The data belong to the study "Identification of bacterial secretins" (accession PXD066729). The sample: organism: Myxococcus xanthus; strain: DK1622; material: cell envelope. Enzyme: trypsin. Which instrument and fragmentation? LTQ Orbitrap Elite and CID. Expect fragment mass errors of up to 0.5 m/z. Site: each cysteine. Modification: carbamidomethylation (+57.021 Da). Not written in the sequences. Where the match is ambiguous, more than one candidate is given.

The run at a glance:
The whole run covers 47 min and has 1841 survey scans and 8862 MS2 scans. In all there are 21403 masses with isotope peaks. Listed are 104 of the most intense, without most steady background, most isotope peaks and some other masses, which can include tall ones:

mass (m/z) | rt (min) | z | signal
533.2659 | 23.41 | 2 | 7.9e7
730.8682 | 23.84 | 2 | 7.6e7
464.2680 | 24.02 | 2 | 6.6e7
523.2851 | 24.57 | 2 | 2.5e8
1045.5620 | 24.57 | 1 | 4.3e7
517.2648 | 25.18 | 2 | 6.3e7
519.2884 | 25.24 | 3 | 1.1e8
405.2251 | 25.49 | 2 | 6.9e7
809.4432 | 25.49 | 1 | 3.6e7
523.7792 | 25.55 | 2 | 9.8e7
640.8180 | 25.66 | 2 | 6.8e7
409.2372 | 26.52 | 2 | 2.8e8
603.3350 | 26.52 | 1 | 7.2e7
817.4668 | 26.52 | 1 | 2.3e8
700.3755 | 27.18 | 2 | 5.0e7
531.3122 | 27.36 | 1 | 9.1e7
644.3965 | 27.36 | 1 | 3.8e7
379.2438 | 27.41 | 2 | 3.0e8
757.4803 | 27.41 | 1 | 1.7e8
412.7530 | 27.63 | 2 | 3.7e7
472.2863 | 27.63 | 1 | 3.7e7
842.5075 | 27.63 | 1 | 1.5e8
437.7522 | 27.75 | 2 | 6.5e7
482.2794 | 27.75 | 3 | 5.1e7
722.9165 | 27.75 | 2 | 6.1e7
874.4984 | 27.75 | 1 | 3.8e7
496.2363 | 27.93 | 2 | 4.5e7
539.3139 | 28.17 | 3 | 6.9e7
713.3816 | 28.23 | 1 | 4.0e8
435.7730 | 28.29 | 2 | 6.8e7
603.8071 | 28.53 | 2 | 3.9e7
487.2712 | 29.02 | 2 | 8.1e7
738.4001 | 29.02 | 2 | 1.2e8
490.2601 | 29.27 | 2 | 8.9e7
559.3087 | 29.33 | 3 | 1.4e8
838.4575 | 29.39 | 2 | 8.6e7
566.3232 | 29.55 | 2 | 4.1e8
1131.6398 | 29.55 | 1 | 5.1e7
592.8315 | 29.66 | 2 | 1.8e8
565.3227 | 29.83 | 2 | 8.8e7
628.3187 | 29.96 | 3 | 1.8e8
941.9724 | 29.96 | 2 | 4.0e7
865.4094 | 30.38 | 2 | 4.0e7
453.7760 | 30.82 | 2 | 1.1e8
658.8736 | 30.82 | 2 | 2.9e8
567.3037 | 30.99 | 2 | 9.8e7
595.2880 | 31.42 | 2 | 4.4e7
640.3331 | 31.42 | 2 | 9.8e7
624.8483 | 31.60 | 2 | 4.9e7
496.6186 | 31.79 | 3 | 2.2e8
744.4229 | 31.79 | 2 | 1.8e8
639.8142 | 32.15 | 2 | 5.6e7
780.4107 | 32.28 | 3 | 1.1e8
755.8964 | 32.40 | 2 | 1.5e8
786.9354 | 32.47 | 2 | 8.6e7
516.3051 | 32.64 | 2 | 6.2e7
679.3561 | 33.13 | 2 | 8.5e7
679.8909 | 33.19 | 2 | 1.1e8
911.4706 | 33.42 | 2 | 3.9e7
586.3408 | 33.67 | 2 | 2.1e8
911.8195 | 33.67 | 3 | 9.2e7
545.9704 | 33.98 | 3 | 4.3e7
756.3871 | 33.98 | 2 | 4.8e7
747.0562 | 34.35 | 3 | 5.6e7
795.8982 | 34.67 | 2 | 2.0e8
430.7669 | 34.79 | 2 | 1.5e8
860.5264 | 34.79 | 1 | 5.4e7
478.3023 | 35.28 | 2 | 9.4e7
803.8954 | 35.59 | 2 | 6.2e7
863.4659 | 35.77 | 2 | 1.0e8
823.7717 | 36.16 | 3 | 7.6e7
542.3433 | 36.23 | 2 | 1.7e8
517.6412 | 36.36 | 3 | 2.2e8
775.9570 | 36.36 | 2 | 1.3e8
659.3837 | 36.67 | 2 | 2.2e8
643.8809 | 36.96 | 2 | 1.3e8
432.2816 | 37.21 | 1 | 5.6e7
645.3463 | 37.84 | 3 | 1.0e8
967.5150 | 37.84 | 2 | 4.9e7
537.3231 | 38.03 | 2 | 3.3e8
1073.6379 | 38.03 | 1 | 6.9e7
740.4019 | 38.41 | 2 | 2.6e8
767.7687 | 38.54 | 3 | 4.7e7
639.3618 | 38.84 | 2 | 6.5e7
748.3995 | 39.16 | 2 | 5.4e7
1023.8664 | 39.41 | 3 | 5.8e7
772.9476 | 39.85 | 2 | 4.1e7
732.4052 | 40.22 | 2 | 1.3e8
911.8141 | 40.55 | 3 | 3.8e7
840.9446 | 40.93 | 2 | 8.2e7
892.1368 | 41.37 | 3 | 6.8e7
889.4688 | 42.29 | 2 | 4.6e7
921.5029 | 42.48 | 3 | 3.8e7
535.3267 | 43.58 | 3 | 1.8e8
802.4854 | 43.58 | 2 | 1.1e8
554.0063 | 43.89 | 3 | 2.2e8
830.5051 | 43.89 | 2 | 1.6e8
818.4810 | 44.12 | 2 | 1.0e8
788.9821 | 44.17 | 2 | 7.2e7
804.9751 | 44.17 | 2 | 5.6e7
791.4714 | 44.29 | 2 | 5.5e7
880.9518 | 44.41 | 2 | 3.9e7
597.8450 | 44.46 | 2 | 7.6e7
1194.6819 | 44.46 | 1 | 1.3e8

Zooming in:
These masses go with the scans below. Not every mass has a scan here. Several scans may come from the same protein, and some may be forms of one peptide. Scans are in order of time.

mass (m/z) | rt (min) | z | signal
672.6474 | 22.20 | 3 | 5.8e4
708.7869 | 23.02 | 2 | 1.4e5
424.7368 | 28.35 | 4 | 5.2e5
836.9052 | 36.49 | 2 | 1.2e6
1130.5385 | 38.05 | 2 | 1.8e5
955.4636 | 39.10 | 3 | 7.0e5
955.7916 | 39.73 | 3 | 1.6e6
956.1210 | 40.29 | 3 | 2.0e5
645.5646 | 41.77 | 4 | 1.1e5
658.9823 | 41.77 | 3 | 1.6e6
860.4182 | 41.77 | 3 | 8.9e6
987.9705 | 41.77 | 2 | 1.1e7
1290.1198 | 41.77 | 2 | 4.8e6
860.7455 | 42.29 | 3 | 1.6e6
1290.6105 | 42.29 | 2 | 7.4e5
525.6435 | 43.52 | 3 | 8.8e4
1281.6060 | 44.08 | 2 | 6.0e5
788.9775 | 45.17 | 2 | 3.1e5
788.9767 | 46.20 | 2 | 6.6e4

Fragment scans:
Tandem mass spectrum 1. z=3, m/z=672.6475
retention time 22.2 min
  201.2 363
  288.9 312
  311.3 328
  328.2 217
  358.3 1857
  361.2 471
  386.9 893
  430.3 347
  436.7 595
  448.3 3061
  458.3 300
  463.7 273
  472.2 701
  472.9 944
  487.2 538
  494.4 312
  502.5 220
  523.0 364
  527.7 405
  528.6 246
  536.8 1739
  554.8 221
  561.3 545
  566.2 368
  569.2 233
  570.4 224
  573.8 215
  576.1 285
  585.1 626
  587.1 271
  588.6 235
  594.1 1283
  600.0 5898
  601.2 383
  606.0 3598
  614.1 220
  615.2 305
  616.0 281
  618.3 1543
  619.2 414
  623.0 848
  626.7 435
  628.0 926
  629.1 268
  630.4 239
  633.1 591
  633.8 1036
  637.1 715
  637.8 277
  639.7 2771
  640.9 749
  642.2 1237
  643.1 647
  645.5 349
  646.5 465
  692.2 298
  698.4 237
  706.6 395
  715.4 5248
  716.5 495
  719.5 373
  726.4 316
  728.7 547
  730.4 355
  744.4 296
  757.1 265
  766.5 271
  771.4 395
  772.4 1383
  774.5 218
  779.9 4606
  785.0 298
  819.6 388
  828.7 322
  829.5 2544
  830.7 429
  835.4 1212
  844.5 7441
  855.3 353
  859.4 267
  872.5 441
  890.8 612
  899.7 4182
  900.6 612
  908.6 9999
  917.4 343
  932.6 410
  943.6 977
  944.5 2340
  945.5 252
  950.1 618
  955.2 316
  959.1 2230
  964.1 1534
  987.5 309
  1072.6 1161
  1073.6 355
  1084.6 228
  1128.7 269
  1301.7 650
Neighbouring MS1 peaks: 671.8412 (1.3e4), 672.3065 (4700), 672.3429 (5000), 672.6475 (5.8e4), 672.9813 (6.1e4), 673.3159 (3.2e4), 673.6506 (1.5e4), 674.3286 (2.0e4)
Candidates, best first:
#1 VTQEEQ(deam)RAEN(deam)GGPGLSGER: near certain, 98%
Annotation: 201.2 b(2) | 311.3 b(3)-H2O | 358.3 y(7)++ | 361.2 y(3) | 386.9 y(8)++ | 448.3 y(4) | 458.3 b(4) | 472.9 y(10)++ | 536.8 b(9)++ | 561.3 y(5) | 606.0 y(17)+++ | 618.3 y(6) | 619.2 y(6) M+1 | 623.0 b(11)++ | 639.7 y(18)+++ | 715.4 y(7) | 716.5 y(7) M+1 | 772.4 y(8) | 779.9 y(15)++ | 785.0 b(15)++ | 829.5 y(9) | 830.7 y(9) M+1 | 835.4 y(16)-H2O++ | 844.5 y(16)++ | 872.5 b(7) | 899.7 y(17)-H2O++ | 908.6 y(17)++ | 943.6 b(8) | 944.5 y(10) | 945.5 y(10) M+1 | 959.1 y(18)++ | 1072.6 b(9) | 1301.7 b(12)

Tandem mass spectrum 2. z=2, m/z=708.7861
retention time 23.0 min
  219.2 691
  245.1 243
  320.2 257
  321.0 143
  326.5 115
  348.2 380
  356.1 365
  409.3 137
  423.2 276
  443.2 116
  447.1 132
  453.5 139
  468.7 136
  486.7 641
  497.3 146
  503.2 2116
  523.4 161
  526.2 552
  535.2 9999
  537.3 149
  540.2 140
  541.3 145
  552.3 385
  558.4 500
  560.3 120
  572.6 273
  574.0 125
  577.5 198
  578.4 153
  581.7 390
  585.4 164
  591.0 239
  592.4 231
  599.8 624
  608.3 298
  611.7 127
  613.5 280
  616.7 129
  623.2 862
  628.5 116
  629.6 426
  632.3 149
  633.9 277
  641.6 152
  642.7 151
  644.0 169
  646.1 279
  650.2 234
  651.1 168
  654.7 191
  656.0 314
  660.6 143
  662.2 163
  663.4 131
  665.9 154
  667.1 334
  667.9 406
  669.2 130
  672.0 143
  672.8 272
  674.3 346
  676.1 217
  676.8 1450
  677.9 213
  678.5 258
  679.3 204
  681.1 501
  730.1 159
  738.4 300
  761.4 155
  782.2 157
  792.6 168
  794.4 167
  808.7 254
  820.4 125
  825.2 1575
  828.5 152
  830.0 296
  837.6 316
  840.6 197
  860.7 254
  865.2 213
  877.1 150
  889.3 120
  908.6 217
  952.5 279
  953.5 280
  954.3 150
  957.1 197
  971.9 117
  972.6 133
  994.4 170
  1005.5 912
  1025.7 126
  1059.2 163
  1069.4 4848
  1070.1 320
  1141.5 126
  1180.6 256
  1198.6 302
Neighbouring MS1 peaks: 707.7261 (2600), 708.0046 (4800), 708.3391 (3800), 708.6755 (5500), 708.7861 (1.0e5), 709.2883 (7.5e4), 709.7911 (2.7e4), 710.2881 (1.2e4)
Candidates, best first:
#1 FAEPM(ox)SDAEM(ox)EK: near certain, 99%
Annotation: 219.2 b(2) | 320.2 a(3) | 348.2 b(3) | 423.2 y(3) | 486.7 y(8)++ | 535.2 y(9)++ | 552.3 y(4) | 592.4 b(5) | 599.8 y(10)++ | 623.2 y(5) | 738.4 y(6) | 825.2 y(7) | 1069.4 y(9) | 1180.6 y(10)-H2O | 1198.6 y(10)

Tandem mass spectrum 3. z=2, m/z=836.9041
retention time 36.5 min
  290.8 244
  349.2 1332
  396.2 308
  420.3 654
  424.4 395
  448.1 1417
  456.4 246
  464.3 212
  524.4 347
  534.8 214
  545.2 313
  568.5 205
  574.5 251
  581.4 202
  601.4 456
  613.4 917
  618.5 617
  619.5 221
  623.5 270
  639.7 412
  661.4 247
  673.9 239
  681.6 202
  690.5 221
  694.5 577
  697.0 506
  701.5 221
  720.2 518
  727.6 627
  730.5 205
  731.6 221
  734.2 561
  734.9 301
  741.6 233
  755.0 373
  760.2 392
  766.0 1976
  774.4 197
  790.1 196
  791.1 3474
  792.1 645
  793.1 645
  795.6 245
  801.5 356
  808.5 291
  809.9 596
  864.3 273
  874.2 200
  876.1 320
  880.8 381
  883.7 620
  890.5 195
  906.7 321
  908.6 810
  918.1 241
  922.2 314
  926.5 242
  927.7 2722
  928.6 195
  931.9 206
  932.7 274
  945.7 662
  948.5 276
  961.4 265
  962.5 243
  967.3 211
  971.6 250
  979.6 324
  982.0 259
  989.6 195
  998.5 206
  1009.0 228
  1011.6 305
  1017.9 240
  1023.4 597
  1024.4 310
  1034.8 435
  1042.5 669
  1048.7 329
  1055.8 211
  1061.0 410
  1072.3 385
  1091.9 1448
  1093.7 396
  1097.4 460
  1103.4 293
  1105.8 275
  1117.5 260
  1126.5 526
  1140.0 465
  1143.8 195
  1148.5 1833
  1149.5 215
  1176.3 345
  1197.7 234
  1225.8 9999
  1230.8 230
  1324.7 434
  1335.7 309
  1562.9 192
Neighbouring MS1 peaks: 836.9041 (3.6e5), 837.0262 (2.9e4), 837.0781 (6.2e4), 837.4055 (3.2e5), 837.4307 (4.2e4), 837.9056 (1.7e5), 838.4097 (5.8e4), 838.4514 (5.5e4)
Candidates, best first:
#1 YGQVPGYDVAVDFSR: near certain, 99%
Annotation: 349.2 b(3) | 420.3 a(4) | 448.1 b(4) | 524.4 y(4) | 545.2 b(5) | 613.4 y(11)++ | 623.5 y(5) | 694.5 y(6) | 890.5 y(8)-H2O | 908.6 y(8) | 979.6 b(9) | 1225.8 y(11) | 1324.7 y(12)

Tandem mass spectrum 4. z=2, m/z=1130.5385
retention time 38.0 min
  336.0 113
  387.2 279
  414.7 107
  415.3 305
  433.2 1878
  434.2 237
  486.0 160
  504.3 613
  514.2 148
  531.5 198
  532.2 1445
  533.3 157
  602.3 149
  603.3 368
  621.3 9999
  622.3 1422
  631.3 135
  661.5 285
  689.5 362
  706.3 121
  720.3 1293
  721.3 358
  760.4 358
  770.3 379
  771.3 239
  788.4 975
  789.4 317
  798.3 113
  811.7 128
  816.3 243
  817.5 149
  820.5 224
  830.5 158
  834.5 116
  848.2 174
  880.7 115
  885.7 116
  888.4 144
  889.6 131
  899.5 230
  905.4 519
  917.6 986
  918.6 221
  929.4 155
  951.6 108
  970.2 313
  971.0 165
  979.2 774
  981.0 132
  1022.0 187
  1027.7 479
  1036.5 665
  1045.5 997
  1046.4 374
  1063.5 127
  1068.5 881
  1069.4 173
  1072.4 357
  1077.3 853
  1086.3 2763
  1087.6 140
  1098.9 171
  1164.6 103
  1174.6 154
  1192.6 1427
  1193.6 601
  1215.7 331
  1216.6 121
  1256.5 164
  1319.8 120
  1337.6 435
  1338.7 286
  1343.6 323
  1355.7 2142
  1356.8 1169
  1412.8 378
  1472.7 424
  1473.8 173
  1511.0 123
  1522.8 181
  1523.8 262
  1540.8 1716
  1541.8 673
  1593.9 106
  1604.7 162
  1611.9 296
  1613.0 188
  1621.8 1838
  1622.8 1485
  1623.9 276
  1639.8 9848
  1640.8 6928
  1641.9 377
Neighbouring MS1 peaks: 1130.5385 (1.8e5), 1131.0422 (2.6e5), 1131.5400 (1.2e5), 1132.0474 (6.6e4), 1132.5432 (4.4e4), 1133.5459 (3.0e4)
Candidates, best first:
#1 ERQQFVEQFYGQVPGYDVA: near certain, 99%
Annotation: 603.3 y(6)-H2O | 621.3 y(6) | 622.3 y(6) M+1 | 661.5 a(5) | 689.5 b(5) | 720.3 y(7) | 721.3 y(7) M+1 | 760.4 a(6) | 770.3 b(6)-H2O | 771.3 b(6)-H2O M+1 | 788.4 b(6) | 789.4 b(6) M+1 | 899.5 b(7)-H2O | 905.4 y(9) | 917.6 b(7) | 918.6 b(7) M+1 | 1036.5 b(17)++ | 1045.5 b(8) | 1046.4 b(8) M+1 | 1068.5 y(10) | 1069.4 y(10) M+1 | 1086.3 b(18)++ | 1192.6 b(9) | 1193.6 b(9) M+1 | 1215.7 y(11) | 1216.6 y(11) M+1 | 1337.6 b(10)-H2O | 1343.6 y(12) | 1355.7 b(10) | 1356.8 b(10) M+1 | 1412.8 b(11) | 1472.7 y(13) | 1473.8 y(13) M+1 | 1523.8 b(12)-NH3 | 1540.8 b(12) | 1541.8 b(12) M+1 | 1621.8 b(13)-H2O | 1639.8 b(13) | 1640.8 b(13) M+1

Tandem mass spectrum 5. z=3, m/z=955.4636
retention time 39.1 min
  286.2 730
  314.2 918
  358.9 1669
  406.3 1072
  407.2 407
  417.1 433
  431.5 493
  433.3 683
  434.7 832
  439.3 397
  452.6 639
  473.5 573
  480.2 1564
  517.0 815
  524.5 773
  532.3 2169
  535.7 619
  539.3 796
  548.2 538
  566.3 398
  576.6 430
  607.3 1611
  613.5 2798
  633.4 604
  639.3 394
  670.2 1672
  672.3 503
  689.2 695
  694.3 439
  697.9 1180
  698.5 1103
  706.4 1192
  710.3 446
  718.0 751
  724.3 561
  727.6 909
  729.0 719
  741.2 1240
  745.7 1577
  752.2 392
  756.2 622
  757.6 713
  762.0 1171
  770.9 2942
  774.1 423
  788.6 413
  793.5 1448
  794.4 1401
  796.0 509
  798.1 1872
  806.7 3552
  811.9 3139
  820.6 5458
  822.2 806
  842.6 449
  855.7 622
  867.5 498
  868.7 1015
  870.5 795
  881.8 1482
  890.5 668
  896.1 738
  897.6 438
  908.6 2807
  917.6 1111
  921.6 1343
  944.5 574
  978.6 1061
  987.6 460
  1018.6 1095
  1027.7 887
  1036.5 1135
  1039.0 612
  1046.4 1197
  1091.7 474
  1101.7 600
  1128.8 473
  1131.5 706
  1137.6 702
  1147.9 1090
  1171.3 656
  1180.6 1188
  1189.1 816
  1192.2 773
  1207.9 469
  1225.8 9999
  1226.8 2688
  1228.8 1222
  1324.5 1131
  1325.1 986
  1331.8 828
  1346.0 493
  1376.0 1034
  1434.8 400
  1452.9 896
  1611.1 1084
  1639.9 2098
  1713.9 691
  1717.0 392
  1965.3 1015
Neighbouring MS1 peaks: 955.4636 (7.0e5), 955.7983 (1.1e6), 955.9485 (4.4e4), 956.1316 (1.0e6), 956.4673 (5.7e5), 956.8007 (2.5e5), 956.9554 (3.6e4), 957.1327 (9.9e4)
Against scan 4, this peptide measures about 604.31 Da heavier. Recurring here: scan 4's b(6), b(7), b(13) and b(17)++. Moved by the same mass: that scan's y(6) to 1225.8 (y(11) here).
Candidates, best first:
#1 ERQQFVEQFYGQVPGYDVAVDFSR: near certain, 99%
Annotation: 286.2 b(2) | 613.5 y(11)++ | 694.3 y(6) | 718.0 y(13)-H2O++ | 762.0 b(12)-H2O++ | 770.9 b(12)++ | 788.6 b(6) | 793.5 y(7) | 811.9 b(13)-H2O++ or b(13)-NH3++ | 820.6 b(13)++ | 890.5 y(8)-H2O | 897.6 b(15)++ | 908.6 y(8) | 917.6 b(7) | 1027.7 b(8)-H2O or b(17)-H2O++ | 1036.5 b(17)++ | 1039.0 y(18)++ | 1128.8 y(10) | 1171.3 b(20)++ | 1225.8 y(11) | 1226.8 y(11) M+1 | 1228.8 b(21)++ | 1346.0 b(23)++ | 1434.8 y(13)-H2O | 1452.9 y(13) | 1639.9 b(13)

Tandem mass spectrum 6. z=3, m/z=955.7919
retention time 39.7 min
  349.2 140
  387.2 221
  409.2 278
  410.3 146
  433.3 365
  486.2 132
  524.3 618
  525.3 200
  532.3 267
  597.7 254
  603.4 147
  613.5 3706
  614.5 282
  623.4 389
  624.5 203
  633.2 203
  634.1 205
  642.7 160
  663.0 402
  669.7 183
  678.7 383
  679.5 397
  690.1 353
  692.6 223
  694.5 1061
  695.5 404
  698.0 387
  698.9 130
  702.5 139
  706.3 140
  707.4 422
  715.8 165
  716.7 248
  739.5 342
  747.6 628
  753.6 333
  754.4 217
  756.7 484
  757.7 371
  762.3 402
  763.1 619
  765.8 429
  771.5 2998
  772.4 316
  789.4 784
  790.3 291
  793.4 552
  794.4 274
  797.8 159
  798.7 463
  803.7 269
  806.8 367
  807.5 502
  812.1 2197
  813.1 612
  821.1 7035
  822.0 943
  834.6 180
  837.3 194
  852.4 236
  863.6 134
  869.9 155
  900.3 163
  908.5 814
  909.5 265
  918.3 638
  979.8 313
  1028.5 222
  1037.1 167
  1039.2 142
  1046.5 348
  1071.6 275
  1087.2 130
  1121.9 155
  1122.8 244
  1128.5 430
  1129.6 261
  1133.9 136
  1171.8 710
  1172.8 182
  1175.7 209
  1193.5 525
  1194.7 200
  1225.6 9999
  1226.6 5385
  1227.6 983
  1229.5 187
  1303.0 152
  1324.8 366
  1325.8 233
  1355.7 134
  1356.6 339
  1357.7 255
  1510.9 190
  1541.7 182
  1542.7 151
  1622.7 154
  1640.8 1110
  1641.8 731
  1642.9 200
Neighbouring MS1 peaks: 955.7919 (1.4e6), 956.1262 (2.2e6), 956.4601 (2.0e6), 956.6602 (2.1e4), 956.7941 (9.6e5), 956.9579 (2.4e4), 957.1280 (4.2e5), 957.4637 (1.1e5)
Relative to scan 5, the neutral mass is about 0.98 Da heavier. Shared peaks include scan 5's b(13)++, y(6), y(7), y(8), y(10), y(11) and y(11)++.
Candidates, best first:
#1 ERQQ(deam)FVEQFYGQVPGYDVAVDFSR: toss-up, 50%
#2 ERQ(deam)QFVEQFYGQVPGYDVAVDFSR: toss-up, 45%
Annotation (best match): 409.2 y(3) | 524.3 y(4) | 525.3 y(4) M+1 | 613.5 y(11)++ | 623.4 y(5) | 624.5 y(5) M+1 | 663.0 y(12)++ | 694.5 y(6) | 695.5 y(6) M+1 | 707.4 b(11)++ | 771.5 b(12)++ | 789.4 b(6) | 790.3 b(6) M+1 | 793.4 y(7) | 794.4 y(7) M+1 | 812.1 b(13)-H2O++ | 821.1 b(13)++ | 908.5 y(8) | 909.5 y(8) M+1 | 1046.5 b(8) | 1071.6 y(9) | 1128.5 y(10) | 1129.6 y(10) M+1 | 1175.7 b(9)-H2O | 1193.5 b(9) | 1194.7 b(9) M+1 | 1225.6 y(11) | 1356.6 b(10) | 1357.7 b(10) M+1 | 1541.7 b(12) | 1542.7 b(12) M+1 | 1640.8 b(13) | 1641.8 b(13) M+1

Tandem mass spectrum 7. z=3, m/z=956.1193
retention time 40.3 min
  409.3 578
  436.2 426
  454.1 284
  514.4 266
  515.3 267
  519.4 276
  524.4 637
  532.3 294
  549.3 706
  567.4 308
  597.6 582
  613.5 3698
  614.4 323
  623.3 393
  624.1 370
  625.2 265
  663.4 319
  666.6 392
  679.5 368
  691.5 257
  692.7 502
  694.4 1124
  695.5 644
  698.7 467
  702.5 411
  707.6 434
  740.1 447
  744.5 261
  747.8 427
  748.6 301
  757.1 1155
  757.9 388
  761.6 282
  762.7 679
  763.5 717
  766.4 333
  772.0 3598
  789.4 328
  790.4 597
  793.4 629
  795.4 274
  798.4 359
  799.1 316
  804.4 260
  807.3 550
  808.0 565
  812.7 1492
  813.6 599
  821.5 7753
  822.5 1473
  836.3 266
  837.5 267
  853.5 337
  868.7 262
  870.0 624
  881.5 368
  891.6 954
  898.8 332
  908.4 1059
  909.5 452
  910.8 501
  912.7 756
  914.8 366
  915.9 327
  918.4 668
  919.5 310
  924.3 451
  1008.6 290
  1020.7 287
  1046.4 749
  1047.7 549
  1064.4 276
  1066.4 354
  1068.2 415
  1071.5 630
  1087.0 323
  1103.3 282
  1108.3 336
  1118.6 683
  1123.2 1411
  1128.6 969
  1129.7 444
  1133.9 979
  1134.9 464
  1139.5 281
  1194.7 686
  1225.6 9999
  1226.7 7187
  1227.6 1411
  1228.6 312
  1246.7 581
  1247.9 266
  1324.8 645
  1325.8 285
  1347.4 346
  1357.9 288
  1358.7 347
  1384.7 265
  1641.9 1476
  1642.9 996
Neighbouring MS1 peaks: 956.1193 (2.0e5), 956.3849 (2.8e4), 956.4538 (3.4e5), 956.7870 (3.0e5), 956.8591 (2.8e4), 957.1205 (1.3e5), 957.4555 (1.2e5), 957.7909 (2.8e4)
Candidates, best first:
#1 ERQ(deam)Q(deam)FVEQFYGQVPGYDVAVDFSR: long shot, 30%
#2 ERQ(deam)QFVEQ(deam)FYGQVPGYDVAVDFSR: long shot, 25%
#3 ERQQ(deam)FVEQ(deam)FYGQVPGYDVAVDFSR: long shot, 25%
#4 ERQ(deam)QFVEQFYGQ(deam)VPGYDVAVDFSR: long shot, 5%
Annotation (best match): 409.3 y(3) | 613.5 y(11)++ | 623.3 y(5) | 694.4 y(6) | 695.5 y(6) M+1 | 772.0 b(12)++ | 790.4 b(6) | 793.4 y(7) | 812.7 b(13)-H2O++ | 821.5 b(13)++ | 891.6 y(8)-NH3 or a(7) | 908.4 y(8) | 909.5 y(8) M+1 | 1071.5 y(9) | 1128.6 y(10) | 1129.7 y(10) M+1 | 1194.7 b(9) | 1225.6 y(11) | 1324.8 y(12) | 1325.8 y(12) M+1 | 1641.9 b(13) | 1642.9 b(13) M+1

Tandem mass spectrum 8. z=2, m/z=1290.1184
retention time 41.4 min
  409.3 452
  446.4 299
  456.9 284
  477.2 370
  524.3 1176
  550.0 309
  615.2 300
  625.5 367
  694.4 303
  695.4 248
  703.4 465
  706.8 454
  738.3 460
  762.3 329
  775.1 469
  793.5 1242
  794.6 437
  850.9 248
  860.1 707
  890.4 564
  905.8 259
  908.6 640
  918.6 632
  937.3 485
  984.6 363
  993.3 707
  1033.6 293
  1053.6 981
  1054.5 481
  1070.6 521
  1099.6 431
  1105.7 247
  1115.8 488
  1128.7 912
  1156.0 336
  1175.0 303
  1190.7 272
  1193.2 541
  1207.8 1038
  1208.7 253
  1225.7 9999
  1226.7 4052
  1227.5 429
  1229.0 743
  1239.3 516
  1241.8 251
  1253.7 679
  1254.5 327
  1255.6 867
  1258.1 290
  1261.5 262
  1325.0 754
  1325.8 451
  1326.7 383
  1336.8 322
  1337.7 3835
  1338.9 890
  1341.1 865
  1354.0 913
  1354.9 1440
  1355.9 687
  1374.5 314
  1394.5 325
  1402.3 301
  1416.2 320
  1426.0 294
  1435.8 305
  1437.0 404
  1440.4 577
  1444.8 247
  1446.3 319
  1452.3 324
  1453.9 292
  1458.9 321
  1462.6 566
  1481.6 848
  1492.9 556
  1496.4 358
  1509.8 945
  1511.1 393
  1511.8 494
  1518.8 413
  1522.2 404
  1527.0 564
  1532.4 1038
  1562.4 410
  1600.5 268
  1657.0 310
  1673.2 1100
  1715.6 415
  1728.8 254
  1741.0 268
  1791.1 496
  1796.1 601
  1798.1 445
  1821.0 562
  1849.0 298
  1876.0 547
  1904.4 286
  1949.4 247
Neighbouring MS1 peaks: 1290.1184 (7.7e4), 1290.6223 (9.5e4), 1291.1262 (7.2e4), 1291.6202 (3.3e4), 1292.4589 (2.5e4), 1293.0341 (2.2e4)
Relative to scan 5, this peptide measures about 285.15 Da lighter. The peaks in common include scan 5's y(6), y(7), y(8), y(10) and y(11). Shifted by that mass: scan 5's b(13) to 1354.9 (b(11) here).
Candidates, best first:
#1 QQFVEQFYGQVPGYDVAVDFSR: near certain, 99%
Annotation: 409.3 y(3) | 524.3 y(4) | 694.4 y(6) | 793.5 y(7) | 794.6 y(7) M+1 | 908.6 y(8) | 1053.6 b(8)-NH3 or y(9)-H2O | 1070.6 b(8) | 1099.6 a(9) | 1128.7 y(10) | 1207.8 y(11)-H2O | 1225.7 y(11) | 1226.7 y(11) M+1 | 1255.6 b(10) | 1336.8 b(11)-H2O | 1337.7 b(11)-NH3 | 1338.9 b(11)-NH3 M+1 | 1354.9 b(11) | 1355.9 b(11) M+1 | 1435.8 y(13)-NH3 | 1509.8 y(14) | 1673.2 y(15)

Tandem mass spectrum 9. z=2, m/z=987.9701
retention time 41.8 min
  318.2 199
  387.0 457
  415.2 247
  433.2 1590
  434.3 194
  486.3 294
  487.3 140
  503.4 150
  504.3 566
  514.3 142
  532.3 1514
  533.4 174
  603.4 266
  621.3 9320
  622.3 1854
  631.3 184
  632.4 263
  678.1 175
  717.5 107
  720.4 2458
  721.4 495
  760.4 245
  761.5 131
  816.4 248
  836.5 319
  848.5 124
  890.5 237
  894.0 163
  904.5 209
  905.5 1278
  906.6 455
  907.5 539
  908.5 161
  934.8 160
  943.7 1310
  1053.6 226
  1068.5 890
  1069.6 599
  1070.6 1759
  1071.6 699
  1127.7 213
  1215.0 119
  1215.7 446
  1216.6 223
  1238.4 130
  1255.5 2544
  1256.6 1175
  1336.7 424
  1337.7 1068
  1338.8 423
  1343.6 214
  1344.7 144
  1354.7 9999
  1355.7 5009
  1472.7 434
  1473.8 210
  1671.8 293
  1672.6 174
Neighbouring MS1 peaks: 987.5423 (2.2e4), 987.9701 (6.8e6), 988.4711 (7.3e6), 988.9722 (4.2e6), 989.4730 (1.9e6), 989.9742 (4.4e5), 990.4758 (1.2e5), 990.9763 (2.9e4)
Against scan 4, this peptide measures about 285.14 Da lighter. Shared peaks include scan 4's y(6), y(7), y(9), y(10), y(11), y(12) and y(13). Moved by the same mass: scan 4's b(7) to 632.4 (b(5) here), b(8) to 760.4 (b(6) here), b(9) to 907.5 (b(7) here), b(10) to 1070.6 (b(8) here), b(11) to 1127.7 (b(9) here).
Candidates, best first:
#1 QQFVEQFYGQVPGYDVA: near certain, 99%
Annotation: 486.3 b(4)-NH3 | 603.4 y(6)-H2O | 621.3 y(6) | 622.3 y(6) M+1 | 632.4 b(5) | 720.4 y(7) | 721.4 y(7) M+1 | 760.4 b(6) | 761.5 b(6) M+1 | 890.5 b(7)-NH3 | 905.5 y(9) | 906.6 y(9) M+1 | 907.5 b(7) | 908.5 b(7) M+1 | 1053.6 b(8)-NH3 | 1068.5 y(10) | 1069.6 y(10) M+1 | 1070.6 b(8) | 1071.6 b(8) M+1 | 1127.7 b(9) | 1215.7 y(11) | 1216.6 y(11) M+1 | 1255.5 b(10) | 1256.6 b(10) M+1 | 1336.7 b(11)-H2O | 1337.7 b(11)-NH3 | 1338.8 b(11)-NH3 M+1 | 1343.6 y(12) | 1344.7 y(12) M+1 | 1354.7 b(11) | 1355.7 b(11) M+1 | 1472.7 y(13) | 1473.8 y(13) M+1 | 1671.8 b(14) | 1672.6 b(14) M+1

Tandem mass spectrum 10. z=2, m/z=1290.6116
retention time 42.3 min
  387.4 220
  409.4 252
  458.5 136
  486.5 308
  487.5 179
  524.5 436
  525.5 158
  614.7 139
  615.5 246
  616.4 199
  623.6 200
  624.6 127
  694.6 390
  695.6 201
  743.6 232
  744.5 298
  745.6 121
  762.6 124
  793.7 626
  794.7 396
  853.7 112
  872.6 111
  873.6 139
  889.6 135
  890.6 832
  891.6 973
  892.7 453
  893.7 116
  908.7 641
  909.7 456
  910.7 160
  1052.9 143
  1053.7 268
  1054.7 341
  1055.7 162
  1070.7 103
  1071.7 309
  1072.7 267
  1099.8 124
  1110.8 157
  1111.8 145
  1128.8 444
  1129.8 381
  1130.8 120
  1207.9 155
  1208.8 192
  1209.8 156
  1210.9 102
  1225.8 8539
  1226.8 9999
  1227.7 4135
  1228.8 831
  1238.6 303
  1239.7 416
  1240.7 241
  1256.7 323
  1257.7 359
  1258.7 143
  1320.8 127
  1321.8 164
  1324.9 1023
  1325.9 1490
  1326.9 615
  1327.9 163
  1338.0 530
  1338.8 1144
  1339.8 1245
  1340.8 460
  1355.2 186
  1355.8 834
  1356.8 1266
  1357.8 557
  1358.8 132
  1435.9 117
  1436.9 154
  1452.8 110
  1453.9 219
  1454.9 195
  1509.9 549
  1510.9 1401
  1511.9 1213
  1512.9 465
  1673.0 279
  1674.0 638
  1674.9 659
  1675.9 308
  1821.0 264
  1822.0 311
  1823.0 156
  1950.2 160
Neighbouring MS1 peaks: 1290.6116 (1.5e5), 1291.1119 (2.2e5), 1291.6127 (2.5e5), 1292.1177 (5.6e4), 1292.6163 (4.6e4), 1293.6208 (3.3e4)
Compared with scan 8, the neutral mass is about 0.99 Da heavier. The peaks in common include scan 8's y(3), y(4), y(6), y(7), y(8), y(10) and y(11).
Candidates, best first:
#1 QQFVEQFYGQ(deam)VPGYDVAVDFSR: near certain, 98%
Annotation: 387.4 b(3)-NH3 | 409.4 y(3) | 486.5 b(4)-NH3 | 524.5 y(4) | 525.5 y(4) M+1 | 615.5 b(5)-NH3 | 694.6 y(6) | 695.6 y(6) M+1 | 743.6 b(6)-NH3 | 793.7 y(7) | 794.7 y(7) M+1 | 890.6 b(7)-NH3 or y(8)-H2O | 891.6 y(8)-NH3 | 892.7 y(8)-NH3 M+1 | 908.7 y(8) | 909.7 y(8) M+1 | 1054.7 y(9)-NH3 | 1055.7 y(9)-NH3 M+1 | 1071.7 y(9) | 1072.7 y(9) M+1 | 1128.8 y(10) | 1129.8 y(10) M+1 | 1225.8 y(11) | 1226.8 y(21)++ | 1238.6 b(10)-H2O | 1239.7 b(10)-NH3 | 1240.7 b(10)-NH3 M+1 | 1256.7 b(10) | 1324.9 y(12) | 1338.8 b(11)-NH3 | 1355.8 b(11) | 1452.8 b(12) | 1453.9 y(13) | 1454.9 y(13) M+1 | 1509.9 b(13) | 1510.9 y(14) | 1511.9 y(14) M+1 | 1673.0 b(14) | 1674.0 y(15) | 1674.9 y(15) M+1 | 1821.0 y(16) | 1822.0 y(16) M+1

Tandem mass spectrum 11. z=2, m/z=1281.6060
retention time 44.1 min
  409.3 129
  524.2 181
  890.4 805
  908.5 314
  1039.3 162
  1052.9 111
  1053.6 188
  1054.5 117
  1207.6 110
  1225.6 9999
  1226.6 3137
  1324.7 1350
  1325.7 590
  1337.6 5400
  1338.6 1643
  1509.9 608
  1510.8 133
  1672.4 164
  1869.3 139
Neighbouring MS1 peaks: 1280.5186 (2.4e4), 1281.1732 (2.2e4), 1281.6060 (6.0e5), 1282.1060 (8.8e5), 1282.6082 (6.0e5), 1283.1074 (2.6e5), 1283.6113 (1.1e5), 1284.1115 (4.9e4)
Against scan 8, this peptide measures about 17.02 Da lighter. The peaks in common include that scan's y(3), y(4), y(8), y(11) and y(14). Shifted by that mass: scan 8's b(11) to 1337.6.
Candidates, best first:
#1 (pyro)-QQFVEQFYGQVPGYDVAVDFSR: very likely, 90%
Annotation: 409.3 y(3) | 524.2 y(4) | 890.4 b(7) | 908.5 y(8) | 1207.6 y(11)-H2O | 1225.6 y(11) | 1226.6 y(11) M+1 | 1324.7 y(12) | 1325.7 y(12) M+1 | 1337.6 b(11) | 1338.6 b(11) M+1 | 1509.9 y(14) | 1510.8 y(14) M+1

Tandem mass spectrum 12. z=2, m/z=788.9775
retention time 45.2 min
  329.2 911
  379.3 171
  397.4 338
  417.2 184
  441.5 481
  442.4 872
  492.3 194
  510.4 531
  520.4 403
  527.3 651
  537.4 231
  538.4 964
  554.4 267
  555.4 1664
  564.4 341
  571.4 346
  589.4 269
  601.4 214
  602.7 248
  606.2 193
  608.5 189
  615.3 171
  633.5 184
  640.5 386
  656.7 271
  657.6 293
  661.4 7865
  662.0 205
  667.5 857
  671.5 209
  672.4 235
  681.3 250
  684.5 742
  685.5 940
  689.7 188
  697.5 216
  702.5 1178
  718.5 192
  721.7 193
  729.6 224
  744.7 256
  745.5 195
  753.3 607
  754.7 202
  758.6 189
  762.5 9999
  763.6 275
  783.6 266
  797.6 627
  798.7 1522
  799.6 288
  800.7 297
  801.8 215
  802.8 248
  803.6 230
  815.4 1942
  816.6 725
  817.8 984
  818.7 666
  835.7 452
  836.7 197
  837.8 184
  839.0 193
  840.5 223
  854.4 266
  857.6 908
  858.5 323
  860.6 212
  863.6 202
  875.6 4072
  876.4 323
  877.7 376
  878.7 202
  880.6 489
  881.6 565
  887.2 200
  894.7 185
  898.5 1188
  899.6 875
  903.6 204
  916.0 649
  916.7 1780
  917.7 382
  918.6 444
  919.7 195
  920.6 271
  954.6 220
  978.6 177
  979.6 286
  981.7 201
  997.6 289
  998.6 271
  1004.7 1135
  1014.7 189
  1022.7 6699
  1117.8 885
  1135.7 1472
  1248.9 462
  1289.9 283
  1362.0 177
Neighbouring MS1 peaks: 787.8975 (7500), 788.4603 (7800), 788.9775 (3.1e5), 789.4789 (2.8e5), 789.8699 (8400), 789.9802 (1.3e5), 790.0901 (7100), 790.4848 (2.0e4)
Candidates, best first:
#1 TNLLLFLTPYIIR: near certain, 99%
Annotation: 329.2 b(3) | 442.4 b(4) | 537.4 b(5)-H2O | 538.4 b(5)-NH3 | 555.4 b(5) | 564.4 y(4) | 661.4 y(5) | 684.5 b(6)-H2O | 685.5 b(6)-NH3 | 702.5 b(6) | 762.5 y(6) | 763.6 y(6) M+1 | 798.7 b(7)-NH3 | 799.6 b(7)-NH3 M+1 | 857.6 y(7)-H2O | 875.6 y(7) | 898.5 b(8)-H2O | 916.7 b(8) | 917.7 b(8) M+1 | 1022.7 y(8) | 1117.8 y(9)-H2O | 1135.7 y(9) | 1248.9 y(10) | 1289.9 b(11)

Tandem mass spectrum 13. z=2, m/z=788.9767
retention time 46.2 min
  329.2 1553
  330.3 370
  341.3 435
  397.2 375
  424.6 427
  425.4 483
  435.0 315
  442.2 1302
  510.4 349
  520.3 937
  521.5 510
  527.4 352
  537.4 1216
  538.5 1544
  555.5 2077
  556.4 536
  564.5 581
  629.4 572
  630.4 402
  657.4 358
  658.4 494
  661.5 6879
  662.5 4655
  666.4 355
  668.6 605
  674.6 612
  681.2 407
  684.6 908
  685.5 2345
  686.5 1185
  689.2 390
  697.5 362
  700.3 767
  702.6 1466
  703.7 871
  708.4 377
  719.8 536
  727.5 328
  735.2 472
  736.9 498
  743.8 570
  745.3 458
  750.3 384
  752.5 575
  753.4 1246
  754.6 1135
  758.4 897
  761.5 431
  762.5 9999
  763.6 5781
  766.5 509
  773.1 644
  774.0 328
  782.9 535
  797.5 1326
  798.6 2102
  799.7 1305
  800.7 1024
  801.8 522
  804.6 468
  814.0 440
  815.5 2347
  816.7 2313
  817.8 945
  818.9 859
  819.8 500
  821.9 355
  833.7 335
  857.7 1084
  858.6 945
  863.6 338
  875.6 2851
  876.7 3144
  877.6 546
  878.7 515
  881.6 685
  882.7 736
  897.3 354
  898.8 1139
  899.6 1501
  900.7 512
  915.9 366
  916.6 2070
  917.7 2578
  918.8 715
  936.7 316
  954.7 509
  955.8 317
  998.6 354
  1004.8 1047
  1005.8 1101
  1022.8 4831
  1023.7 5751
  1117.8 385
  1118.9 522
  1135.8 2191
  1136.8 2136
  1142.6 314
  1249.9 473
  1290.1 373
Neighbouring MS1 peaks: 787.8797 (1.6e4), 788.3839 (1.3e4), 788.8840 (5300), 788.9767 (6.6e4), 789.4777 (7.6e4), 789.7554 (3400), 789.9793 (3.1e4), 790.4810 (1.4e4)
The same precursor as scan 12. Shared peaks include that scan's b(6), b(8), y(4), y(5), y(6), y(7), y(8) and y(9).
Candidates, best first:
#1 TNLLLFLTPYIIR: near certain, 99%
Annotation: 329.2 b(3) | 442.2 b(4) | 527.4 a(5) | 537.4 b(5)-H2O | 538.5 b(5)-NH3 | 555.5 b(5) | 556.4 b(5) M+1 | 564.5 y(4) | 661.5 y(5) | 684.6 b(6)-H2O | 685.5 b(6)-NH3 | 686.5 b(6)-NH3 M+1 | 702.6 b(6) | 703.7 b(6) M+1 | 762.5 y(6) | 763.6 y(6) M+1 | 797.5 b(7)-H2O | 798.6 b(7)-NH3 | 799.7 b(7)-NH3 M+1 | 815.5 b(7) | 875.6 y(7) | 899.6 b(8)-NH3 | 900.7 b(8)-NH3 M+1 | 916.6 b(8) | 1022.8 y(8) | 1117.8 y(9)-H2O | 1135.8 y(9)

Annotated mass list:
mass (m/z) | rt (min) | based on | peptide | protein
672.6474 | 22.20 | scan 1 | VTQEEQ(deam)RAEN(deam)GGPGLSGER | gspD
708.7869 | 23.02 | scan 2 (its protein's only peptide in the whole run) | FAEPM(ox)SDAEM(ox)EK | mac1 (rests on one peptide)
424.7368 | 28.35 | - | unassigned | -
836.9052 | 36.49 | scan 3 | YGQVPGYDVAVDFSR | gspD
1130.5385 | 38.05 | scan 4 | ERQQFVEQFYGQVPGYDVA | gspD
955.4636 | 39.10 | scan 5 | ERQQFVEQFYGQVPGYDVAVDFSR | gspD
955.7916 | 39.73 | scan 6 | ERQQ(deam)FVEQFYGQVPGYDVAVDFSR (site uncertain) | gspD
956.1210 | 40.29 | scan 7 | ERQ(deam)Q(deam)FVEQFYGQVPGYDVAVDFSR (site uncertain) | gspD
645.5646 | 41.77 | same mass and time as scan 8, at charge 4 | QQFVEQFYGQVPGYDVAVDFSR | gspD
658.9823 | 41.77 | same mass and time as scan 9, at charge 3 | QQFVEQFYGQVPGYDVA | gspD
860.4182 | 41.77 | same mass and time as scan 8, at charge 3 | QQFVEQFYGQVPGYDVAVDFSR | gspD
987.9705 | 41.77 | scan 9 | QQFVEQFYGQVPGYDVA | gspD
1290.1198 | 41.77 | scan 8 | QQFVEQFYGQVPGYDVAVDFSR | gspD
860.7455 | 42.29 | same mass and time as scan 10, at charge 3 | QQFVEQFYGQ(deam)VPGYDVAVDFSR | gspD
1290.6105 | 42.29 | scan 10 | QQFVEQFYGQ(deam)VPGYDVAVDFSR | gspD
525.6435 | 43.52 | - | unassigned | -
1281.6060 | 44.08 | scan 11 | (pyro)-QQFVEQFYGQVPGYDVAVDFSR | gspD
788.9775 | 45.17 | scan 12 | TNLLLFLTPYIIR | gspD
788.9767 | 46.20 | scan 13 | TNLLLFLTPYIIR | gspD

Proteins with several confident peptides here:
- Scans 1, 3, 4, 5, 6, 7, 8, 9, 10, 11, 12 and 13: 7 peptides of General secretion pathway protein D (gspD, Q1D9E0, Myxococcus xanthus). These scans cover residues 697-709, 724-747 and 759-777 of its 863 residues.